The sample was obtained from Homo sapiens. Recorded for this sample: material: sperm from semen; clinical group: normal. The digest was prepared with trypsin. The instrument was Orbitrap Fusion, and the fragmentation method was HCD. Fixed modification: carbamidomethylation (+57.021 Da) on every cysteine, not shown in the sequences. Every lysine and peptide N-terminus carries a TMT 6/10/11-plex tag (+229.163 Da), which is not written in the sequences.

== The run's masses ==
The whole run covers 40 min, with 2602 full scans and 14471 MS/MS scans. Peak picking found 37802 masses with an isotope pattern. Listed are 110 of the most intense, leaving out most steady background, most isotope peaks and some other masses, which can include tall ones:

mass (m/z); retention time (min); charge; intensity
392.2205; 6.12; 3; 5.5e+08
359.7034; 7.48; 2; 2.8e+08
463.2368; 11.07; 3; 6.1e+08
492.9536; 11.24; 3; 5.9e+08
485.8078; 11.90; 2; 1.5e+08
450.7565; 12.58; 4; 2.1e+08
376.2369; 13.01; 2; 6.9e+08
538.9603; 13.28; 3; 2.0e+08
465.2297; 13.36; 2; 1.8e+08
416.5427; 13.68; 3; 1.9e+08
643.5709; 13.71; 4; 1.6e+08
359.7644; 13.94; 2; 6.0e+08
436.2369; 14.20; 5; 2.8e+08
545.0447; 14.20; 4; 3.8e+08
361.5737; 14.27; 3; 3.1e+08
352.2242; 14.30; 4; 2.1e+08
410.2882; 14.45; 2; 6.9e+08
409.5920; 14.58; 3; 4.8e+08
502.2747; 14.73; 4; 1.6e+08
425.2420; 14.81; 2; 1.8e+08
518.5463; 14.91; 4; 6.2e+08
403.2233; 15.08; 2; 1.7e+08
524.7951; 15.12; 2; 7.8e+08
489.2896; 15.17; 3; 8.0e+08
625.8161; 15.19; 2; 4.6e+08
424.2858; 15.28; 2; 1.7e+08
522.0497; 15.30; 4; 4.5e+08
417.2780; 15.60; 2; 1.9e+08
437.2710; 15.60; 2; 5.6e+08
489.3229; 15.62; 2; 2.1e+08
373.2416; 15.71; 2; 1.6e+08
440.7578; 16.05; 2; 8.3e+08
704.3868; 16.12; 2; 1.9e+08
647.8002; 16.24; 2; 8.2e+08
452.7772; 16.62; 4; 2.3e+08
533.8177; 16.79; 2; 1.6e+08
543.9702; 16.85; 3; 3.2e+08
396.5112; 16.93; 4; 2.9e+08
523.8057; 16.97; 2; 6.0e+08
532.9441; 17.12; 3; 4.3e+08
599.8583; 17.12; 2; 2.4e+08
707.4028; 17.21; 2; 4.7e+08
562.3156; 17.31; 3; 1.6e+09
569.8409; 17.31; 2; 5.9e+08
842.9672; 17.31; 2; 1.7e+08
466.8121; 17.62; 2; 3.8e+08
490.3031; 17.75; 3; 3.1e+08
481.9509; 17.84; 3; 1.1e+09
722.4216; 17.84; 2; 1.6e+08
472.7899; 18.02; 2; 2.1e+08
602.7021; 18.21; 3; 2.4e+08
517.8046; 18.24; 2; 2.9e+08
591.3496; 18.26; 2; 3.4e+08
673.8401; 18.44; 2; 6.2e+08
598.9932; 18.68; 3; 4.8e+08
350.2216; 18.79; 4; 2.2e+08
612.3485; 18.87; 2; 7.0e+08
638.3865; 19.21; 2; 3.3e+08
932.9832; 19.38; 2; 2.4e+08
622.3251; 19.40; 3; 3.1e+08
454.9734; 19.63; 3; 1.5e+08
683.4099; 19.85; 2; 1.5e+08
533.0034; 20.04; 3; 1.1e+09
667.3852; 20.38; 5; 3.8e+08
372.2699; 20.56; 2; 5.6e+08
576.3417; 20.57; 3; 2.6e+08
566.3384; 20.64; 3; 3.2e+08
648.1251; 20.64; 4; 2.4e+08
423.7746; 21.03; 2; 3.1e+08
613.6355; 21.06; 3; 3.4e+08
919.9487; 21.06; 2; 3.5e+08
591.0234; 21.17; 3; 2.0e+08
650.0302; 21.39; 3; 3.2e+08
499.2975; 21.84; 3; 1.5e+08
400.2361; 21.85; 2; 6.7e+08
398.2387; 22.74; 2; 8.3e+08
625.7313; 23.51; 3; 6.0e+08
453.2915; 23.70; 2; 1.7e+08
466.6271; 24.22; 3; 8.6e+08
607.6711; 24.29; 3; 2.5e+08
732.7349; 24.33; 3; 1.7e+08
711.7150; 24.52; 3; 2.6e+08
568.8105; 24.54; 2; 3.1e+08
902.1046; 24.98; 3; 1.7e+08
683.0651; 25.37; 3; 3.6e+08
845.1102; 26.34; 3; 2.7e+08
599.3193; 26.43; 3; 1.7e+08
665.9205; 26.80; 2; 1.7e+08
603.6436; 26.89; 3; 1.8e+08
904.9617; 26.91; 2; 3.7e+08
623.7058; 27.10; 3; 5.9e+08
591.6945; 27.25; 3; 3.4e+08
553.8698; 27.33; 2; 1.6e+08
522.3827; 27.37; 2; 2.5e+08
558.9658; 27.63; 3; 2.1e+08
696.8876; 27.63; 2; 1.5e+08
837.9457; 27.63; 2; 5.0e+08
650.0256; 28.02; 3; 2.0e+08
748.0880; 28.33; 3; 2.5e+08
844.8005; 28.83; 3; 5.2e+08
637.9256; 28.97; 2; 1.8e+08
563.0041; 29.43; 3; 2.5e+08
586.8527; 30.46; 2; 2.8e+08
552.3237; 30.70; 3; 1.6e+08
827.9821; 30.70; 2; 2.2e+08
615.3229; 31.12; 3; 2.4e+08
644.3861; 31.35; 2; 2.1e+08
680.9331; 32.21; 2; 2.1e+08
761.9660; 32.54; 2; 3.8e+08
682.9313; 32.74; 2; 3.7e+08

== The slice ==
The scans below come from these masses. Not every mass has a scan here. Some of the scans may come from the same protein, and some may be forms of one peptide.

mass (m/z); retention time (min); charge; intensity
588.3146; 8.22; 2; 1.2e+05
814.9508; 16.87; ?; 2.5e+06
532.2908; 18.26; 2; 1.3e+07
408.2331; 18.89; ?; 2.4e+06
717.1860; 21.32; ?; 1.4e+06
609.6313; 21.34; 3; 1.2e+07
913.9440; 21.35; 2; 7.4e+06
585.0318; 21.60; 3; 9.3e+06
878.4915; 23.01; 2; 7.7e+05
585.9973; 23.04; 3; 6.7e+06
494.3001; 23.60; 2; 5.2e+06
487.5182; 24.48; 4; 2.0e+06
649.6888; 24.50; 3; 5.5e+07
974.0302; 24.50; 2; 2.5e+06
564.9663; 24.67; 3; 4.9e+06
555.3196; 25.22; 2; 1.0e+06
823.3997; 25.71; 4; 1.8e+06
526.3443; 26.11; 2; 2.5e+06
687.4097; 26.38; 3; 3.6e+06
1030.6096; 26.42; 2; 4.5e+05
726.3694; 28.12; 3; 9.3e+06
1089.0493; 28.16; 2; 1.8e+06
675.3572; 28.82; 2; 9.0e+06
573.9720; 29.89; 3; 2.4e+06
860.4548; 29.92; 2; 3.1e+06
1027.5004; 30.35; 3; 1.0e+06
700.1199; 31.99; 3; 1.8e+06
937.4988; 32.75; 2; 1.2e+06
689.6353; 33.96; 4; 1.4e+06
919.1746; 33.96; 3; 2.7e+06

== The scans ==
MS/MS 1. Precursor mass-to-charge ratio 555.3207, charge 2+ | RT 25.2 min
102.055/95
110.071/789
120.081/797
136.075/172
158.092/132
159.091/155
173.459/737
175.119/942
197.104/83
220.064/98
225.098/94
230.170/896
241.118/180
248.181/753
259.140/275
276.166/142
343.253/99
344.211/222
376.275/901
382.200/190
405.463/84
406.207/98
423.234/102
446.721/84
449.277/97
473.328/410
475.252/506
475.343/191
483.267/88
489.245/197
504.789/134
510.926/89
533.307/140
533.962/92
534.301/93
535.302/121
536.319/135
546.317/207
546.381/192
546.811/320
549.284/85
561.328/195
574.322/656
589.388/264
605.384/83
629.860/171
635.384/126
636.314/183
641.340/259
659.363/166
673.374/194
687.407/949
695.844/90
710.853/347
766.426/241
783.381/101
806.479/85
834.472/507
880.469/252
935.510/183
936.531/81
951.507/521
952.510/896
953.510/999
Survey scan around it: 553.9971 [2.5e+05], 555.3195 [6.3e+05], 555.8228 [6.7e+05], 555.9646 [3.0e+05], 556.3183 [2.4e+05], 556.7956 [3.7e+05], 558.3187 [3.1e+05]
Peak annotations:
- immonium F, 120.081
- y1-NH3, 158.092
- y1, 175.119
- intact tag, 230.170
- y2-NH3, 259.140
- y2, 276.166
- b1, 344.211
- y3-NH3, 406.207
- y3, 423.234
- b2, 475.252
- y4, 536.319
- parent-H2O^2+, 546.317
- parent-NH3^2+, 546.811
- b3, 574.322
- y5, 635.384
- b4, 687.407
- y6, 766.426
- a5, 806.479
- b5, 834.472
- b6, 935.510
Interpretation: NMVLFTR
Estimated confidence: 99%

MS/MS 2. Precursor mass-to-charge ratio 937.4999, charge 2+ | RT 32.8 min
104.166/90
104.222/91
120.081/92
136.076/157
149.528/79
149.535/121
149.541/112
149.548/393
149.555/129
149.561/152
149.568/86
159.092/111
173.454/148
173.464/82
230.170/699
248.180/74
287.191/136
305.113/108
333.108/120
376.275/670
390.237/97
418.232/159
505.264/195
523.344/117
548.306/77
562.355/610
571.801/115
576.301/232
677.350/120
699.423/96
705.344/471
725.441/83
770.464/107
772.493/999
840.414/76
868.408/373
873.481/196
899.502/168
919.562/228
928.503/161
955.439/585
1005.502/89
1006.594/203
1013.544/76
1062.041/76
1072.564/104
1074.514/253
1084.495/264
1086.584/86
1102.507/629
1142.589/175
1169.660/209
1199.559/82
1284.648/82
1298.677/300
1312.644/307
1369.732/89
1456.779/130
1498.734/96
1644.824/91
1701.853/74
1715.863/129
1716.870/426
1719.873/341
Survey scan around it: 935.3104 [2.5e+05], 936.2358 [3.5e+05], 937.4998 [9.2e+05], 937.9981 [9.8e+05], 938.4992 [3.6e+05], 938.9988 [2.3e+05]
Peak annotations:
- immonium F, 120.081
- immonium Y, 136.076
- immonium W, 159.092
- intact tag, 230.170
- b1, 287.191
- y1, 376.275
- a2, 390.237
- b2, 418.232
- b3, 505.264
- a4, 548.306
- y2, 562.355
- b4, 576.301
- a5, 677.350
- b5, 705.344
- y4, 772.493
- a6, 840.414
- b6, 868.408
- y5, 919.562
- parent-H2O^2+, 928.503
- b7, 955.439
- y6, 1006.594
- a8, 1074.514
- b8-H2O, 1084.495
- b8, 1102.507
- y7, 1169.660
- b9, 1199.559
- a10, 1284.648
- b10, 1312.644
- y9, 1369.732
- y10, 1456.779
- b11, 1498.734
Interpretation: GMSAEYSFPIWK
Estimated confidence: 99%

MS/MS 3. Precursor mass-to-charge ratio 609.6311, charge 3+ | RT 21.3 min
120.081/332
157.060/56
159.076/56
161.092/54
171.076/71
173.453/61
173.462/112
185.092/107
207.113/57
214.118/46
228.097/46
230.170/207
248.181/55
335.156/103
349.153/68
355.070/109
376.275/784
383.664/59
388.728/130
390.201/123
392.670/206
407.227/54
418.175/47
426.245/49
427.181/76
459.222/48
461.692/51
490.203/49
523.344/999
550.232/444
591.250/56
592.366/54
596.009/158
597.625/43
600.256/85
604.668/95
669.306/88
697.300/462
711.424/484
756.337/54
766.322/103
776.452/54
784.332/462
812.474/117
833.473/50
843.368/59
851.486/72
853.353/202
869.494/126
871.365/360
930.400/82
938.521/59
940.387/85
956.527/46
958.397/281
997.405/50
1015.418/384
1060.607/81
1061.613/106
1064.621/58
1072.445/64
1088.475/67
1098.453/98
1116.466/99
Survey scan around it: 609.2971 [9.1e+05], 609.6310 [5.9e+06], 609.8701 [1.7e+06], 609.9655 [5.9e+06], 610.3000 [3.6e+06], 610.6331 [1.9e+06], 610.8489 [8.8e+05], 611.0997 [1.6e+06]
Peak annotations:
- immonium F, 120.081
- internal GT, 159.076
- intact tag, 230.170
- y1, 376.275
- b1, 390.201
- y6-H2O^2+, 426.245
- y2, 523.344
- b2, 550.232
- y3-H2O, 592.366
- a3, 669.306
- b3, 697.300
- y4, 711.424
- a4, 756.337
- b4-H2O, 766.322
- b4, 784.332
- y5, 812.474
- a5, 843.368
- y6-H2O, 851.486
- b5-H2O, 853.353
- y6, 869.494
- b5, 871.365
- a6, 930.400
- y7-H2O, 938.521
- b6-H2O, 940.387
- y7, 956.527
- b6, 958.397
- b7-H2O, 997.405
- b7, 1015.418
- a8, 1088.475
- b8-H2O, 1098.453
- b8, 1116.466
Interpretation: CCFSSSGTTSFK
Estimated confidence: 99%

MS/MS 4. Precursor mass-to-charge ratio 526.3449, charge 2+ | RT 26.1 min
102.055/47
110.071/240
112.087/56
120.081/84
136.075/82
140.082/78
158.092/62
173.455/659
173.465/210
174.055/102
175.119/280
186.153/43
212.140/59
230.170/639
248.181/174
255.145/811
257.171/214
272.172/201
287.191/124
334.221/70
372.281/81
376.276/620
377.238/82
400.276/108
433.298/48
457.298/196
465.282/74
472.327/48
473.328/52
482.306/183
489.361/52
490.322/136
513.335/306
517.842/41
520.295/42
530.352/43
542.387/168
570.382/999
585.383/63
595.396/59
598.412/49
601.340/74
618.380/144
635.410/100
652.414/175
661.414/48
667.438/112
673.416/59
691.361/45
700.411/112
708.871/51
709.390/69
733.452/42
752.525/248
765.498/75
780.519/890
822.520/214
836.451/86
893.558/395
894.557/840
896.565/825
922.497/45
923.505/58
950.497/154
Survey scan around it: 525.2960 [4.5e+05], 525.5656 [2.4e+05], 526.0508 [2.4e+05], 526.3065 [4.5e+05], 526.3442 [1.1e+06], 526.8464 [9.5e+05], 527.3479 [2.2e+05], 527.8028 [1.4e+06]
Peak annotations:
- immonium R-NH3, 112.087
- y1-NH3, 158.092
- y1, 175.119
- intact tag, 230.170
- y2-NH3, 255.145
- y2, 272.172
- b1, 287.191
- a2, 372.281
- b2, 400.276
- b3, 457.298
- y4-NH3, 465.282
- y4, 482.306
- a4, 542.387
- b4, 570.382
- y5, 595.396
- y6, 652.414
- b5, 667.438
- a6, 752.525
- y7, 765.498
- b6, 780.519
Interpretation: GLGLPLPR
Estimated confidence: 99%

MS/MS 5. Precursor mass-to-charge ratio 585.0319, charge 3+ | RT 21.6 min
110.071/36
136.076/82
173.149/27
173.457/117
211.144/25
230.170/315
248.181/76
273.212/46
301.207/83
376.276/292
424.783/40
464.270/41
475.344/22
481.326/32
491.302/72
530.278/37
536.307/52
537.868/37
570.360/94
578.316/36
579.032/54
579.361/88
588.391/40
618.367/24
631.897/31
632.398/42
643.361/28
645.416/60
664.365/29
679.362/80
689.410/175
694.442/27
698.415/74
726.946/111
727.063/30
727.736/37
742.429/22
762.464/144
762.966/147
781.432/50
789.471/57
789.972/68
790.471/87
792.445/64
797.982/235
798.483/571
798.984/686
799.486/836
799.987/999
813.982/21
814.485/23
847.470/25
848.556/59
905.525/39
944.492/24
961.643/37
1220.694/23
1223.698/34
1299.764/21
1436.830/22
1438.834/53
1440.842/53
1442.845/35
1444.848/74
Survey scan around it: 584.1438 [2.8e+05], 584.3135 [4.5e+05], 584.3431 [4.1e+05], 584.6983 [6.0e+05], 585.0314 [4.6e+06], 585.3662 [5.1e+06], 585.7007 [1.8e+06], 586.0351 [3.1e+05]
Peak annotations:
- immonium Y, 136.076
- intact tag, 230.170
- a1, 273.212
- b1, 301.207
- y1, 376.276
- y3^2+, 424.783
- b2, 464.270
- y4^2+, 481.326
- y2, 491.302
- y5^2+, 537.868
- b3, 578.316
- parent-H2O^3+, 579.032
- parent-NH3^3+, 579.361
- y6^2+, 588.391
- b7^2+, 631.897
- b7^2+ iso1, 632.398
- y7^2+, 645.416
- b4, 679.362
- b8^2+, 689.410
- y8^2+, 726.946
- b5, 792.445
- y3, 848.556
- b6, 905.525
- y4, 961.643
Interpretation: AYNTLIKDK
Estimated confidence: 99%

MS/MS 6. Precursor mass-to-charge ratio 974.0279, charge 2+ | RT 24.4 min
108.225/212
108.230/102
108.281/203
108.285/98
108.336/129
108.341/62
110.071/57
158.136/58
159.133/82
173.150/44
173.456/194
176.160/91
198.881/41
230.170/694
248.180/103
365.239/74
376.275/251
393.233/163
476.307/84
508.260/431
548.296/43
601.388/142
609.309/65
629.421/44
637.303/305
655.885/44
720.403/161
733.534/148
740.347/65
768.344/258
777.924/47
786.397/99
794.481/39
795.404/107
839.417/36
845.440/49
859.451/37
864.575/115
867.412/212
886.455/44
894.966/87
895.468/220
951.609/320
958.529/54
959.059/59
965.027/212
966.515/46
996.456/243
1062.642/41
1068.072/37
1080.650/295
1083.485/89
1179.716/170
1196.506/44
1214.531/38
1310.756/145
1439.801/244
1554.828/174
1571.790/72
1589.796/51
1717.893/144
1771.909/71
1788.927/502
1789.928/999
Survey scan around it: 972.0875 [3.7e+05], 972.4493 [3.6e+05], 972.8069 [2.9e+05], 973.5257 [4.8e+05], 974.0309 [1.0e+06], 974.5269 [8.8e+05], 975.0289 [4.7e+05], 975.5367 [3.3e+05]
Peak annotations:
- intact tag, 230.170
- a1, 365.239
- y1, 376.275
- b1, 393.233
- b2, 508.260
- a3, 609.309
- b3, 637.303
- y7^2+, 655.885
- y8^2+, 720.403
- y2, 733.534
- a4, 740.347
- b4, 768.344
- y9^2+, 777.924
- b9^2+, 786.397
- a5, 839.417
- y3, 864.575
- b5, 867.412
- y4, 951.609
- parent-H2O^2+, 965.027
- b6, 996.456
- y5-H2O, 1062.642
- y5, 1080.650
- b7, 1083.485
- y6, 1179.716
- b8, 1214.531
- y7, 1310.756
- y8, 1439.801
- y9, 1554.828
- b9, 1571.790
Interpretation: YDEMVESMKK
Estimated confidence: 99%

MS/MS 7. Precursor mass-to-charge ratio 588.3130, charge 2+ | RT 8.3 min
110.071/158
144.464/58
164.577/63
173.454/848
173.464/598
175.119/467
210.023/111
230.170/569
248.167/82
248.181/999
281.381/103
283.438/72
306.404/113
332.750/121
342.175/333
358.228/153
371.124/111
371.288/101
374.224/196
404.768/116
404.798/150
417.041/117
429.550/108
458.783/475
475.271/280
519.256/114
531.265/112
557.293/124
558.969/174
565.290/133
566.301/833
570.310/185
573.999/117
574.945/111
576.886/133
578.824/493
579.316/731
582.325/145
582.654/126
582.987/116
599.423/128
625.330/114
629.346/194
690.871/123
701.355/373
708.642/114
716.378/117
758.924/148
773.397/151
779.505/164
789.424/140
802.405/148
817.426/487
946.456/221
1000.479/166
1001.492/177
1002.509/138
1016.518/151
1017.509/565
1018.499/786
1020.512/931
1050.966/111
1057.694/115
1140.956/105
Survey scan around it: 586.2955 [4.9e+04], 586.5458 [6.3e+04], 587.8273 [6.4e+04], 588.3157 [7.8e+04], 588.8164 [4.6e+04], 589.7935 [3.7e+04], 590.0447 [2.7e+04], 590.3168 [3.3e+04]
Peak annotations: none made
Interpretation: unassigned

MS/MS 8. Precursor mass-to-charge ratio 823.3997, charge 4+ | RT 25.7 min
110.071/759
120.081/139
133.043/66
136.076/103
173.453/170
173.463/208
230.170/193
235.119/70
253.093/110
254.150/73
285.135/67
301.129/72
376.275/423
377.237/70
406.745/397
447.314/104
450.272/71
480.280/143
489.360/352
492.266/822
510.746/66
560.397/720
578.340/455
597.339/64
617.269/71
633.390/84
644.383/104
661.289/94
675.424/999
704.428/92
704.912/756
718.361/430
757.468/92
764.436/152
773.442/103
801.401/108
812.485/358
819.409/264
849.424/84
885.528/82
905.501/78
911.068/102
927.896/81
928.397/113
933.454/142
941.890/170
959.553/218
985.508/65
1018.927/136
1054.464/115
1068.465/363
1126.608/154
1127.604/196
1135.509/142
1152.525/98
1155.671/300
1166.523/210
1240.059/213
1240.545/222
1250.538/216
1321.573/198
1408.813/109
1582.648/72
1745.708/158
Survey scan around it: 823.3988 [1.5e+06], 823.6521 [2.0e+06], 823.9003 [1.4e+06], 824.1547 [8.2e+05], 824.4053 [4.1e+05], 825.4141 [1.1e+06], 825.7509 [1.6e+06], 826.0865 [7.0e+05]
Peak annotations:
- immonium H, 110.071
- immonium F, 120.081
- immonium C(cam), 133.043
- immonium Y, 136.076
- intact tag, 230.170
- internal HP, 235.119
- internal HD, 253.093
- internal PGV, 254.150
- internal FH, 285.135
- internal YH, 301.129
- y1, 376.275
- b1, 377.237
- y5^2+, 406.745
- internal PGVPV, 450.272
- y6^2+, 480.280
- y2, 489.360
- b2, 492.266
- y3, 560.397
- y8^2+, 578.340
- internal PGVPVF, 597.339
- y4, 675.424
- y11^2+, 704.912
- b4, 718.361
- y12-H2O^2+, 764.436
- y12^2+, 773.442
- b5-H2O, 801.401
- y5, 812.485
- b5, 819.409
- y14^2+, 905.501
- b22^3+, 911.068
- b6, 933.454
- b14^2+, 941.890
- y6, 959.553
- y15^2+, 985.508
- b16^2+, 1018.927
- b17^2+, 1068.465
- b8, 1135.509
- y8, 1155.671
- b19^2+, 1166.523
- b20^2+, 1240.059
- b9, 1250.538
- b10, 1321.573
- y11, 1408.813
- b12, 1582.648
- b13, 1745.708
Interpretation: FDPETNSDDACTYHPGVPVFHDALK
Estimated confidence: 99%

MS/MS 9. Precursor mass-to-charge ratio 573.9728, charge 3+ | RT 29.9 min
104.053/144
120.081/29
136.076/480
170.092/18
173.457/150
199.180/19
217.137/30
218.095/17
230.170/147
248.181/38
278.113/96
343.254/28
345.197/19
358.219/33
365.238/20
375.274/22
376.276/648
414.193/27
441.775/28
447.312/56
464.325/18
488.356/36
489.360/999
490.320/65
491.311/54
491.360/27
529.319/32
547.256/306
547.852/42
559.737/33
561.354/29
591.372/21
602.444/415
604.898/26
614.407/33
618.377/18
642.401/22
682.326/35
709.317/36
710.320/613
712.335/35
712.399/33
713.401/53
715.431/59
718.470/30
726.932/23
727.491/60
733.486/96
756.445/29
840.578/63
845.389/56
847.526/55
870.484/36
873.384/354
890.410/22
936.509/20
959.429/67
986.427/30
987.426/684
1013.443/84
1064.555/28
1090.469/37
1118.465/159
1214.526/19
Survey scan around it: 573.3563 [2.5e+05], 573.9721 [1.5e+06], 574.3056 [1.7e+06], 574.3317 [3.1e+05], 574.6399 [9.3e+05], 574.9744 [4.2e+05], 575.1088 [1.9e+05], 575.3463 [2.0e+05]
Peak annotations:
- immonium M, 104.053
- immonium Y, 136.076
- intact tag, 230.170
- internal YN, 278.113
- b1, 345.197
- internal MLL, 358.219
- y1, 376.276
- y2, 489.360
- b3, 547.256
- y3, 602.444
- a4, 682.326
- b4, 710.320
- y4, 733.486
- a5, 845.389
- y5, 847.526
- b5, 873.384
- a6, 959.429
- b6, 987.426
- a7, 1090.469
- b7, 1118.465
- b8-NH3, 1214.526
Interpretation: DSDYYNMLLK
Estimated confidence: 99%

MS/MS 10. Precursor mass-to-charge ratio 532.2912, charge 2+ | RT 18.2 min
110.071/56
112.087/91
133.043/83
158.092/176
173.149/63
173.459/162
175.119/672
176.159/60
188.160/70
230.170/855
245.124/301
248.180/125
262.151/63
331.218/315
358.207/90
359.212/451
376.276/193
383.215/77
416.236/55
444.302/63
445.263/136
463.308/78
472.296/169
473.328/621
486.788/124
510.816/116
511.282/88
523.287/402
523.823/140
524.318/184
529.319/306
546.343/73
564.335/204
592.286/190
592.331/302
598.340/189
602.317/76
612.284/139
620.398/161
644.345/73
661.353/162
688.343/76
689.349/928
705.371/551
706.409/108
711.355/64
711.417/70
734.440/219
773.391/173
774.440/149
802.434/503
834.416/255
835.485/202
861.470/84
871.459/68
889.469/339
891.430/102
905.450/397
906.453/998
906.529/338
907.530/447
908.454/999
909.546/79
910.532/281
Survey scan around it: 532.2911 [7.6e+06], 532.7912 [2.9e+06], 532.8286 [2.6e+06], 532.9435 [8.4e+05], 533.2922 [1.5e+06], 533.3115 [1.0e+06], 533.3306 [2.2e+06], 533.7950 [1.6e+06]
Peak annotations:
- immonium R-NH3, 112.087
- immonium C(cam), 133.043
- y1-NH3, 158.092
- y1, 175.119
- intact tag, 230.170
- y2-NH3, 245.124
- y2, 262.151
- a1, 331.218
- y3-NH3, 358.207
- b1, 359.212
- a2, 444.302
- b2, 472.296
- parent-H2O^2+, 523.287
- b3, 529.319
- y5, 592.286
- a4, 661.353
- y6-NH3, 688.343
- b4, 689.349
- y6, 705.371
- a5, 774.440
- b5, 802.434
- a6, 861.470
- b6-H2O, 871.459
- b6, 889.469
Interpretation: ELGCLSR
Estimated confidence: 99%

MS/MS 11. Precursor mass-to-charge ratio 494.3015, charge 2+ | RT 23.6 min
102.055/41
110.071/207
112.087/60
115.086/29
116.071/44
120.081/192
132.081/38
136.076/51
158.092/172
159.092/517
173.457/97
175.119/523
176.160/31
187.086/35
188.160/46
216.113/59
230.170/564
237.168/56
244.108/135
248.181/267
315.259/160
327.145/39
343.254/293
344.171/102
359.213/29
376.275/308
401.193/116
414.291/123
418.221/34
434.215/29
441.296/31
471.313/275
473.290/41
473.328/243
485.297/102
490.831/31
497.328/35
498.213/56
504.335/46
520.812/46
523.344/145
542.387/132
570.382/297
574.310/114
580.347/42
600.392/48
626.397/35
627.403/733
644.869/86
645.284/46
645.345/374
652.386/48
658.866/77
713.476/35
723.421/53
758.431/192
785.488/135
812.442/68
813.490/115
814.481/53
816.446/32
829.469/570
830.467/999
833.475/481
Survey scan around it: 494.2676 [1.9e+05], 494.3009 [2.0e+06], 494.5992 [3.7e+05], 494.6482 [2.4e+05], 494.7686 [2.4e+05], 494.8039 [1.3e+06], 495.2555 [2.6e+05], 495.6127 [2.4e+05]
Peak annotations:
- immonium R-NH3, 112.087
- y1-NH3, 158.092
- immonium W, 159.092
- y1, 175.119
- intact tag, 230.170
- a1, 315.259
- b1, 343.254
- y2-NH3, 344.171
- y3-NH3, 401.193
- b2, 414.291
- y3, 418.221
- b3, 471.313
- parent-H2O^2+, 485.297
- a4, 542.387
- b4, 570.382
- y5, 574.310
- b5, 627.403
- y6, 645.345
- a6, 785.488
- b6, 813.490
Interpretation: LAGVGWR
Estimated confidence: 98%

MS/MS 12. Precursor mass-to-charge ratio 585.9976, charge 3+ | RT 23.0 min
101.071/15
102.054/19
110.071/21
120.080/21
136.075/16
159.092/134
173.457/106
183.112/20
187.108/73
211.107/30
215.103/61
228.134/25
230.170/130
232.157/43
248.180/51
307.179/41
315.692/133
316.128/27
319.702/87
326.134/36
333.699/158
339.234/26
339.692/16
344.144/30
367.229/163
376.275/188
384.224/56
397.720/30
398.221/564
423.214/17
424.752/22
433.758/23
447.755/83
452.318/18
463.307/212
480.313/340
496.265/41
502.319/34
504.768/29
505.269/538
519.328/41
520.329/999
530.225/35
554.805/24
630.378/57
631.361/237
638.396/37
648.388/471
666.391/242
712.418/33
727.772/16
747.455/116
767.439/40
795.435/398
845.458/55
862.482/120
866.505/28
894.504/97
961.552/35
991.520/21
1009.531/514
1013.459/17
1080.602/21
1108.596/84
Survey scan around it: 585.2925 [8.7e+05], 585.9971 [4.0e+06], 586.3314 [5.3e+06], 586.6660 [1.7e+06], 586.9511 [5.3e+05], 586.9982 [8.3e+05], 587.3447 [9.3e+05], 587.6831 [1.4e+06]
Peak annotations:
- immonium Q, 101.071
- immonium E, 102.054
- immonium H, 110.071
- immonium W, 159.092
- internal VD-CO, 187.108
- internal VD, 215.103
- internal VQ, 228.134
- intact tag, 230.170
- y2^2+, 232.157
- y4-H2O^2+, 315.692
- internal WE, 316.128
- internal EVD-H2O, 326.134
- b3^2+, 333.699
- a1, 339.234
- internal EVD, 344.144
- b1, 367.229
- y1, 376.275
- b4^2+, 398.221
- b5^2+, 447.755
- a2, 452.318
- y2, 463.307
- b2, 480.313
- b6-H2O^2+, 496.265
- y3-H2O, 502.319
- b6^2+, 505.269
- y3, 520.329
- internal WEVD, 530.225
- b7^2+, 554.805
- y4-H2O, 630.378
- y4-NH3, 631.361
- a3, 638.396
- y4, 648.388
- b3, 666.391
- y5, 747.455
- a4, 767.439
- b4, 795.435
- y6-NH3, 845.458
- y6, 862.482
- a5, 866.505
- b5, 894.504
- y7, 961.552
- b6-H2O, 991.520
- b6, 1009.531
- a7, 1080.602
- b7, 1108.596
Interpretation: HLWEVDVQGSK
Estimated confidence: 99%

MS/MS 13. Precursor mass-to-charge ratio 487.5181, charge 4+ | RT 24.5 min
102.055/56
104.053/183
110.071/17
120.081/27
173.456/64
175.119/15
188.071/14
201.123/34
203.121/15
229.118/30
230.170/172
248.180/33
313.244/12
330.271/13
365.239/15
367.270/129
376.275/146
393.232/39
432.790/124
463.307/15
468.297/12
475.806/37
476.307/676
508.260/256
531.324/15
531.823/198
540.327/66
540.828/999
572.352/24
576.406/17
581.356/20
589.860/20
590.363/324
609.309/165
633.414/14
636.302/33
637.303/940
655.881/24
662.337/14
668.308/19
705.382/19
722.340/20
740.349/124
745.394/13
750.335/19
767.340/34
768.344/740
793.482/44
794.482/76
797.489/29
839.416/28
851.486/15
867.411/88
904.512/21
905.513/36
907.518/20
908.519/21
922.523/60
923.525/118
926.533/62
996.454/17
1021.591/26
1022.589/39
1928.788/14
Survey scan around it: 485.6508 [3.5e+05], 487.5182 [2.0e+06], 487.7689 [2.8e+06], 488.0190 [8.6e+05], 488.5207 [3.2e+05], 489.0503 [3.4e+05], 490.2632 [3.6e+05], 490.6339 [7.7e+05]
The same neutral mass as scan 6, at another charge and at about the same time. Recurring here: that scan's b1, b2, b3, b4, b5, b6, y1 and y7^2+.
Peak annotations:
- immonium E, 102.055
- immonium M, 104.053
- internal VE-CO, 201.123
- internal VE, 229.118
- intact tag, 230.170
- a1, 365.239
- y2^2+, 367.270
- y1, 376.275
- b1, 393.232
- y3^2+, 432.790
- y4^2+, 476.307
- b2, 508.260
- y5-H2O^2+, 531.823
- y5^2+, 540.828
- y6-H2O^2+, 581.356
- y6^2+, 590.363
- a3, 609.309
- b3, 637.303
- y7^2+, 655.881
- internal ESMK, 705.382
- a4, 740.349
- b4-H2O, 750.335
- b4, 768.344
- a5, 839.416
- b5, 867.411
- b6, 996.454
Interpretation: YDEMVESMKK
Estimated confidence: 99%

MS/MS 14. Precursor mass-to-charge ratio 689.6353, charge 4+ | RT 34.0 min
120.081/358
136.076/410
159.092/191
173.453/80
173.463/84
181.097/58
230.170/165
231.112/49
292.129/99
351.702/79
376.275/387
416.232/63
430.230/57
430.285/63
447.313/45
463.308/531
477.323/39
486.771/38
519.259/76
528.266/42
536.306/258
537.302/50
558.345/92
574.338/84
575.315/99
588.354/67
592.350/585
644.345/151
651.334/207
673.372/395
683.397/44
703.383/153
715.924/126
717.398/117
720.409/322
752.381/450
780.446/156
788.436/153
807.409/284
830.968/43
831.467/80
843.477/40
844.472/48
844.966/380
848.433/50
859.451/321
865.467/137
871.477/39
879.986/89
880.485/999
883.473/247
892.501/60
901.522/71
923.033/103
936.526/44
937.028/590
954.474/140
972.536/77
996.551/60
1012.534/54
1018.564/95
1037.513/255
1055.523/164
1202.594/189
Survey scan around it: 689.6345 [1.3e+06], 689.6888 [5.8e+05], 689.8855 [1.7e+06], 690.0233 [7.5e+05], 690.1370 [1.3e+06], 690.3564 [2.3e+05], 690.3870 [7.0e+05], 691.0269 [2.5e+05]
Peak annotations:
- immonium Y, 136.076
- immonium W, 159.092
- intact tag, 230.170
- internal YQ, 292.129
- y4-H2O^2+, 351.702
- y1, 376.275
- b2, 430.285
- y2, 463.308
- b3, 558.345
- y3-H2O, 574.338
- internal TKE, 588.354
- y3, 592.350
- b4, 673.372
- y4-NH3, 703.383
- b8^2+, 715.924
- internal TKEE, 717.398
- y4, 720.409
- b9^2+, 780.446
- b10^2+, 844.966
- b5, 859.451
- y5-H2O, 865.467
- b11-H2O^2+, 871.477
- b11^2+, 880.485
- y5, 883.473
- y11^2+, 892.501
- b12^2+, 937.028
- b6, 972.536
- y6, 996.551
- b13^2+, 1018.564
Interpretation: SIQDWITKEEAIYQESK
Estimated confidence: 99%

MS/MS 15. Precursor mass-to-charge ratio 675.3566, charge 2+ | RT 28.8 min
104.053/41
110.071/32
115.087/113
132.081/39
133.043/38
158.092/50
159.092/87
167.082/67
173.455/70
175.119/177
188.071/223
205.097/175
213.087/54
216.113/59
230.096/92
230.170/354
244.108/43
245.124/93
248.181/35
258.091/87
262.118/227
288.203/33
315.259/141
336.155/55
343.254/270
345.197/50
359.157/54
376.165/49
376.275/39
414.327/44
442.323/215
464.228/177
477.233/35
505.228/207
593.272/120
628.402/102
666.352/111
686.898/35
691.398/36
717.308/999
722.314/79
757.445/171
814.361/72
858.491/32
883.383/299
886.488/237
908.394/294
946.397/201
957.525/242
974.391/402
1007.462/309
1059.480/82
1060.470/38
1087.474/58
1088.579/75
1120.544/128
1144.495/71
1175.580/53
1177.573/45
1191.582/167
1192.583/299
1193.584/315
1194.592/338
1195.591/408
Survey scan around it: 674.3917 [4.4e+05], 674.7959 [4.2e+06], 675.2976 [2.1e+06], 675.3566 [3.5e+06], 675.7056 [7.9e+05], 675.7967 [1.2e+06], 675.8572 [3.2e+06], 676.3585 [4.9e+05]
Peak annotations:
- immonium M, 104.053
- y1-NH3, 158.092
- immonium W, 159.092
- y1, 175.119
- intact tag, 230.170
- y2-NH3, 245.124
- a1, 315.259
- b1, 343.254
- y3-NH3, 376.165
- a2, 414.327
- b2, 442.323
- y4, 464.228
- y5, 593.272
- b3, 628.402
- parent-H2O^2+, 666.352
- y6, 722.314
- b4, 757.445
- a5, 858.491
- b5, 886.488
- y7, 908.394
- b6, 957.525
- y8, 1007.462
Interpretation: LVWEEAMSR
Estimated confidence: 99%
Likely co-fragmented peptide: DCPDPCIGW/2 at m/z 674.80, with y1 205.097, y2 262.118, b2 505.228, b4 717.308, b5 814.361, b6 974.391, b7 1087.474, b8 1144.495

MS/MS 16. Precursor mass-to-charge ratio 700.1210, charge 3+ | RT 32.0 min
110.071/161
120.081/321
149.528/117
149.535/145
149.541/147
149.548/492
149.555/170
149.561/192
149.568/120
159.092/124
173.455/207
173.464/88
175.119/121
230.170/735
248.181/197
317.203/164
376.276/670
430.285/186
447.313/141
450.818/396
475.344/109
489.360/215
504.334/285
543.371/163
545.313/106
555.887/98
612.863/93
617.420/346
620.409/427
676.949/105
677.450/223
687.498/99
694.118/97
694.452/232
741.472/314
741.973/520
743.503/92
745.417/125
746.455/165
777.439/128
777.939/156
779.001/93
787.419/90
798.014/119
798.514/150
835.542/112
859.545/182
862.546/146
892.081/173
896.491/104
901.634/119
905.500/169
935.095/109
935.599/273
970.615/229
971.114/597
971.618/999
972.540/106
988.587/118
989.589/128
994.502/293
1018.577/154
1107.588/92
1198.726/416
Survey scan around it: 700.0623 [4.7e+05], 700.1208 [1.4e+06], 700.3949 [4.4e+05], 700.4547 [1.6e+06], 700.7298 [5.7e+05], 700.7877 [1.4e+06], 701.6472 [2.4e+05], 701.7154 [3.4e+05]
Peak annotations:
- intact tag, 230.170
- b1, 317.203
- y1, 376.276
- b2, 430.285
- b4^2+, 450.818
- y2, 504.334
- b3, 543.371
- b6^2+, 555.887
- y3, 617.420
- b7^2+, 620.409
- b8^2+, 676.949
- parent-H2O^3+, 694.118
- parent-H2O^3+ iso1, 694.452
- b9^2+, 741.472
- b9^2+ iso1, 741.973
- y4, 746.455
- b10^2+, 798.014
- b10^2+ iso1, 798.514
- y5, 859.545
- y6, 988.587
- y6 iso1, 989.589
- y8, 1198.726
Interpretation: SLLKPLELELQK
Estimated confidence: 99%

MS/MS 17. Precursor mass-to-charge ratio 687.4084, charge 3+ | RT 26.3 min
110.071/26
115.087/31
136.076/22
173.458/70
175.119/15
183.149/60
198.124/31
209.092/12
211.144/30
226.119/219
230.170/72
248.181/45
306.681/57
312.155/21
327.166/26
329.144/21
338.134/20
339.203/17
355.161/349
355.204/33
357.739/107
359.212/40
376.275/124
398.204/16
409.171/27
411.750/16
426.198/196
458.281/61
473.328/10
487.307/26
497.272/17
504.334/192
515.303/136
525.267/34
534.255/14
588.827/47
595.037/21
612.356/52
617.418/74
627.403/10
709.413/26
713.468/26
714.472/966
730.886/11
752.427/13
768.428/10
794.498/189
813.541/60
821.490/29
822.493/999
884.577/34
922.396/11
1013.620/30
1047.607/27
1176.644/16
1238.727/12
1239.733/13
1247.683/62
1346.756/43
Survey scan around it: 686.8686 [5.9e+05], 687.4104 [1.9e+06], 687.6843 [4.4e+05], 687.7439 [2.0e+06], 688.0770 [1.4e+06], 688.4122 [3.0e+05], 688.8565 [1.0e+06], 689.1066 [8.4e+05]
Peak annotations:
- internal PL-CO, 183.149
- internal PQ-CO, 198.124
- internal PL, 211.144
- internal PQ, 226.119
- intact tag, 230.170
- internal QEA, 329.144
- internal LPQ, 339.203
- internal PQE, 355.161
- y4^2+, 357.739
- b1, 359.212
- y1, 376.275
- internal PQEA, 426.198
- b2, 458.281
- a3, 487.307
- y2, 504.334
- b3, 515.303
- internal PQEAV, 525.267
- b4, 612.356
- y3, 617.418
- b5, 709.413
- y4, 714.472
- a6, 794.498
- y5, 813.541
- b6, 822.493
- y6, 884.577
- y7, 1013.620
- b8, 1047.607
- b9, 1176.644
- y9, 1238.727
- y9 iso1, 1239.733
- b10, 1247.683
- b11, 1346.756
Interpretation: EVGPPLPQEAVPLQK
Estimated confidence: 99%

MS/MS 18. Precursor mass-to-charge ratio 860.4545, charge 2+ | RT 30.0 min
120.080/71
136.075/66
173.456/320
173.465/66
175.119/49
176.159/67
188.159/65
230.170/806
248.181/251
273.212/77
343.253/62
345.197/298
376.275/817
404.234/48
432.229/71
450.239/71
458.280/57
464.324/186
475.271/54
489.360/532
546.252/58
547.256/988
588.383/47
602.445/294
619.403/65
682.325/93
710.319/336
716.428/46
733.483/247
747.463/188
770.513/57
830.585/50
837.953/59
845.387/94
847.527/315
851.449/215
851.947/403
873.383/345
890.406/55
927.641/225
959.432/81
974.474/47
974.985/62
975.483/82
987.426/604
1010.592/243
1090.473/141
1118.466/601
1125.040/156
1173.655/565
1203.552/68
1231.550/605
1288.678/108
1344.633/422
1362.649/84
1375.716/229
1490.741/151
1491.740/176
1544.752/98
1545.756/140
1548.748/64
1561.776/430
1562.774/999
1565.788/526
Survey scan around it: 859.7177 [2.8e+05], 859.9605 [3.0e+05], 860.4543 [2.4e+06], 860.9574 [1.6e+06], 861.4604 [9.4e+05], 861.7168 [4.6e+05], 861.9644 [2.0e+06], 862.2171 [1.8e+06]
Same neutral mass as scan 9, in a different charge state and at about the same time. Recurring here: that scan's b5, b6, b7, y1, y2, y3, y4 and y5.
Peak annotations:
- immonium Y, 136.075
- intact tag, 230.170
- b1, 345.197
- y1, 376.275
- a2, 404.234
- b2, 432.229
- y2, 489.360
- b3, 547.256
- y3, 602.445
- a4, 682.325
- b4, 710.319
- y4, 733.483
- a5, 845.387
- y5, 847.527
- parent-H2O^2+, 851.449
- parent-NH3^2+, 851.947
- b5, 873.383
- a6, 959.432
- b6, 987.426
- y6, 1010.592
- a7, 1090.473
- b7, 1118.466
- y7, 1173.655
- a8, 1203.552
- b8, 1231.550
- y8, 1288.678
- b9, 1344.633
- y9, 1375.716
Interpretation: DSDYYNMLLK
Estimated confidence: 99%

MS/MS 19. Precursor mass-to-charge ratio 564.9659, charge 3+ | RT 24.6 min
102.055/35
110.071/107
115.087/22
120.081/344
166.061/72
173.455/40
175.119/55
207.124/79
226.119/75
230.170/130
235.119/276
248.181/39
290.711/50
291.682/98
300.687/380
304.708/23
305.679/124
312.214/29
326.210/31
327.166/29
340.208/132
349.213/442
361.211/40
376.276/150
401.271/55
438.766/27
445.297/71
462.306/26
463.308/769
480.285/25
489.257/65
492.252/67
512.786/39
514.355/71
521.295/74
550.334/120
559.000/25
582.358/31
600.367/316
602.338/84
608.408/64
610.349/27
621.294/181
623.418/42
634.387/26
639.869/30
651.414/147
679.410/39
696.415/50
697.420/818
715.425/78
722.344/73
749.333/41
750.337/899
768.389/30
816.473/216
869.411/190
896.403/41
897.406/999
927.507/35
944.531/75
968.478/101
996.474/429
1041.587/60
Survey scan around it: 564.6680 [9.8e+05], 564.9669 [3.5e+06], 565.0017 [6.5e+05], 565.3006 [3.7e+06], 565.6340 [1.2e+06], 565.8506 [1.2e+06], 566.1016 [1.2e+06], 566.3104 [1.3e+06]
Peak annotations:
- immonium E, 102.055
- immonium H, 110.071
- immonium F, 120.081
- internal PH-CO, 207.124
- intact tag, 230.170
- internal PH, 235.119
- y3-H2O^2+, 291.682
- y3^2+, 300.687
- y4-H2O^2+, 340.208
- y4^2+, 349.213
- b1, 361.211
- y1, 376.276
- y2-H2O, 445.297
- y2, 463.308
- b2, 492.252
- y3-H2O, 582.358
- y3, 600.367
- b3, 621.294
- y4-H2O, 679.410
- y4, 697.420
- a4, 722.344
- b4, 750.337
- a5, 869.411
- b5, 897.406
- a6, 968.478
- b6, 996.474
Interpretation: MMEEFVPHSK
Estimated confidence: 99%

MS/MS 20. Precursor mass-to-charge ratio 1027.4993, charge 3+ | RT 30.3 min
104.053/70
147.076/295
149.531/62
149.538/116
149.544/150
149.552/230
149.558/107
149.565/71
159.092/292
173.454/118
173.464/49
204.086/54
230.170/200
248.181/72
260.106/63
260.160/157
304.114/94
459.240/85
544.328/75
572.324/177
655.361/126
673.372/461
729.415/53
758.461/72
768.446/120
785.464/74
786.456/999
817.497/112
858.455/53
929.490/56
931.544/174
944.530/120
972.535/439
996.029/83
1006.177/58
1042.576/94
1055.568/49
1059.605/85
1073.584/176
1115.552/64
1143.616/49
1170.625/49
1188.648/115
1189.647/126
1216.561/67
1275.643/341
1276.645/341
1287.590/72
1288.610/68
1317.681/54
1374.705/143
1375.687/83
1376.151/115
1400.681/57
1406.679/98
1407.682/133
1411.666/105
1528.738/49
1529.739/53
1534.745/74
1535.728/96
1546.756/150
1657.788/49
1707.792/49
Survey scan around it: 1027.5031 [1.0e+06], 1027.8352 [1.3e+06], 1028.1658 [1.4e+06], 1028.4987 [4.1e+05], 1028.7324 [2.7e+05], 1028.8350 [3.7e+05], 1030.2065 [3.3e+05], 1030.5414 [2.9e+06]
Peak annotations:
- immonium M, 104.053
- y1, 147.076
- immonium W, 159.092
- intact tag, 230.170
- internal MQ, 260.106
- y2, 260.160
- internal TSD, 304.114
- b2, 459.240
- a3, 544.328
- b3, 572.324
- b4-H2O, 655.361
- b4, 673.372
- internal EQNK, 729.415
- a5, 758.461
- b5-H2O, 768.446
- b5, 786.456
- y5, 817.497
- y6, 931.544
- b6, 972.535
- y7-NH3, 1042.576
- b7-H2O, 1055.568
- y7, 1059.605
- b7, 1073.584
- y8-H2O, 1170.625
- y8, 1188.648
- y8 iso1, 1189.647
- b9, 1275.643
- b9 iso1, 1276.645
- y9, 1317.681
- y10, 1374.705
- b10, 1406.679
- b10 iso1, 1407.682
- y12-H2O, 1528.738
- y12-NH3, 1529.739
- b11, 1534.745
- y12, 1546.756
- y13-NH3, 1657.788
Interpretation: DNLTLWTSDMQGDGEEQNKEALQ
Estimated confidence: 99%

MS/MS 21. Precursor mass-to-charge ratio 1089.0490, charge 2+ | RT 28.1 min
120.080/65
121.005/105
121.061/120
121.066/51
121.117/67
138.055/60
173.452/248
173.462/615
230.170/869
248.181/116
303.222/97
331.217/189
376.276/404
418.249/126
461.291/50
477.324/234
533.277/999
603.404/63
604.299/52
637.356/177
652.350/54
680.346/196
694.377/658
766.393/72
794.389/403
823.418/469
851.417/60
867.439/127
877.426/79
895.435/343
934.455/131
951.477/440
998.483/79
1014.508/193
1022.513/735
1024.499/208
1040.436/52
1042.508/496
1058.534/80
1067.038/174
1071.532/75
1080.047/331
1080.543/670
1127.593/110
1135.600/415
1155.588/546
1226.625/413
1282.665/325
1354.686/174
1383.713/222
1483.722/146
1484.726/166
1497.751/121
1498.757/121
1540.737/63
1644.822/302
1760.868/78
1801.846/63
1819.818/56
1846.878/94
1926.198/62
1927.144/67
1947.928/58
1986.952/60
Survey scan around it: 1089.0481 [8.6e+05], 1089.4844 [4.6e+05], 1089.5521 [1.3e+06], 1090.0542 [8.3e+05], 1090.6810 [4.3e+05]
Peak annotations:
- immonium F, 120.080
- intact tag, 230.170
- a1, 303.222
- b1, 331.217
- y1, 376.276
- b2, 418.249
- y2, 477.324
- b3, 533.277
- y3, 637.356
- a4, 652.350
- b4, 680.346
- y4, 694.377
- a5, 766.393
- b5, 794.389
- y5, 823.418
- a6, 867.439
- b6-H2O, 877.426
- b6, 895.435
- y6-NH3, 934.455
- y6, 951.477
- a7, 1014.508
- y7, 1022.513
- b7-H2O, 1024.499
- b7, 1042.508
- parent-H2O^2+, 1080.047
- parent-NH3^2+, 1080.543
- a8, 1127.593
- y8, 1135.600
- b8, 1155.588
- b9, 1226.625
- y9, 1282.665
- b10, 1354.686
- y10, 1383.713
- b11, 1483.722
- b11 iso1, 1484.726
- y11, 1497.751
- y11 iso1, 1498.757
- b12, 1540.737
- y12, 1644.822
- y14, 1846.878
Interpretation: TSDFNTFLAQEGCTK
Estimated confidence: 99%

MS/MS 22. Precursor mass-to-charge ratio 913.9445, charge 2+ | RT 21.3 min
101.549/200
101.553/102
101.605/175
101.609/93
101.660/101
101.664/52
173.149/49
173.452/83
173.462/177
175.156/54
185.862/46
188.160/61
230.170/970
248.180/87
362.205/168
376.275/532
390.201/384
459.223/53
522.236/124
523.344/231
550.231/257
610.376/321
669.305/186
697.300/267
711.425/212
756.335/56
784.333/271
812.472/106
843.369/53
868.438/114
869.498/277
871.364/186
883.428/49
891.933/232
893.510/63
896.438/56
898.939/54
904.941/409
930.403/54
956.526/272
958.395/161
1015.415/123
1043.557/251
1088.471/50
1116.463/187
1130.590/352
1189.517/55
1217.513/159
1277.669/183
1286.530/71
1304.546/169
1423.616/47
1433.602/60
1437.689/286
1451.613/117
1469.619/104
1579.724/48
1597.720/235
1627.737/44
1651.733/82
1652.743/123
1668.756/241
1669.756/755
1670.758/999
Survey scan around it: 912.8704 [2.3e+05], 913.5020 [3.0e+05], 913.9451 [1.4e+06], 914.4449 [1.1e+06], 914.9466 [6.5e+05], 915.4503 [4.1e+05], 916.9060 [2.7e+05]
The same neutral mass as scan 3, at another charge and at about the same time. The peaks in common include that scan's b7, b8, y1, y2, y4, y5, y6 and y7.
Peak annotations:
- intact tag, 230.170
- a1, 362.205
- y1, 376.275
- b1, 390.201
- a2, 522.236
- y2, 523.344
- b2, 550.231
- y3, 610.376
- a3, 669.305
- b3, 697.300
- y4, 711.425
- a4, 756.335
- b4, 784.333
- y5, 812.472
- a5, 843.369
- y6, 869.498
- b5, 871.364
- parent-H2O^2+, 904.941
- a6, 930.403
- y7, 956.526
- b6, 958.395
- b7, 1015.415
- y8, 1043.557
- a8, 1088.471
- b8, 1116.463
- y9, 1130.590
- a9, 1189.517
- b9, 1217.513
- y10, 1277.669
- b10-H2O, 1286.530
- b10, 1304.546
- a11, 1423.616
- b11-H2O, 1433.602
- y11, 1437.689
- b11, 1451.613
Interpretation: CCFSSSGTTSFK
Estimated confidence: 99%

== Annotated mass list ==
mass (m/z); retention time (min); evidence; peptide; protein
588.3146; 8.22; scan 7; unknown; -
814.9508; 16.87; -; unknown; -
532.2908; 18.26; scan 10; ELGCLSR; SAMM50
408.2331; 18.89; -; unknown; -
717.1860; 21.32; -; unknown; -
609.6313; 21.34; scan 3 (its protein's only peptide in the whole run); CCFSSSGTTSFK; FMR1NB (rests on one peptide)
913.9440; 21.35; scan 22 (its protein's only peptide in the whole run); CCFSSSGTTSFK; FMR1NB (rests on one peptide)
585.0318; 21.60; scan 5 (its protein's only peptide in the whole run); AYNTLIKDK; CRAT (rests on one peptide)
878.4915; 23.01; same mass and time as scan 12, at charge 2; HLWEVDVQGSK; ASL
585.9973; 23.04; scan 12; HLWEVDVQGSK; ASL
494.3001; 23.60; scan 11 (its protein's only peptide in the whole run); LAGVGWR; COMMD4 (rests on one peptide)
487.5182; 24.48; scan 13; YDEMVESMKK; YWHAE
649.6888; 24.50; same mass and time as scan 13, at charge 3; YDEMVESMKK; YWHAE
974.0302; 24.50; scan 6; YDEMVESMKK; YWHAE
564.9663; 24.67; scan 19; MMEEFVPHSK; NCKAP1
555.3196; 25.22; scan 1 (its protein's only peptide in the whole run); NMVLFTR; THYN1 (rests on one peptide)
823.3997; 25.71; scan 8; FDPETNSDDACTYHPGVPVFHDALK; CHORDC1
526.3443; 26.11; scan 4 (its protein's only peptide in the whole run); GLGLPLPR; IFT140 (rests on one peptide)
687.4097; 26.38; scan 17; EVGPPLPQEAVPLQK; ECM1
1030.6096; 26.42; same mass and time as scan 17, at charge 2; EVGPPLPQEAVPLQK; ECM1
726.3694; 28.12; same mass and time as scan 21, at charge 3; TSDFNTFLAQEGCTK; CHORDC1
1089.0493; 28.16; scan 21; TSDFNTFLAQEGCTK; CHORDC1
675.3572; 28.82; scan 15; LVWEEAMSR; ECM1
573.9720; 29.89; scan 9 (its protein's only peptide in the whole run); DSDYYNMLLK; AP2B1 (rests on one peptide)
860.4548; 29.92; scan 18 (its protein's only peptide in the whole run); DSDYYNMLLK; AP2B1 (rests on one peptide)
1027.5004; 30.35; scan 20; DNLTLWTSDMQGDGEEQNKEALQ; YWHAE
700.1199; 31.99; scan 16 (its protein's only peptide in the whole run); SLLKPLELELQK; GXYLT1 (rests on one peptide)
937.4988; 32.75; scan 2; GMSAEYSFPIWK; SAMM50
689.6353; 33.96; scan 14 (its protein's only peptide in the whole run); SIQDWITKEEAIYQESK; SPAG17 (rests on one peptide)
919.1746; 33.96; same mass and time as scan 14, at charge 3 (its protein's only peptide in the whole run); SIQDWITKEEAIYQESK; SPAG17 (rests on one peptide)

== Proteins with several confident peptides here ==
- Scans 2 and 10: 2 peptides of Sorting and assembly machinery component 50 homolog (SAMM50, Q9Y512). These scans cover residues 210-221 and 234-240 of its 469 residues.
- Scans 6, 13 and 20: 2 peptides of 14-3-3 protein epsilon (YWHAE, P62258). These scans cover residues 20-29 and 226-248 of its 255 residues.
- Scans 8 and 21: 2 peptides of Cysteine and histidine-rich domain-containing protein 1 (CHORDC1, Q9UHD1). These scans cover residues 14-38 and 199-213 of its 332 residues.
- Scans 15 and 17: 2 peptides of Extracellular matrix protein 1 (ECM1, Q16610). These scans cover residues 101-115 and 235-243 of its 540 residues.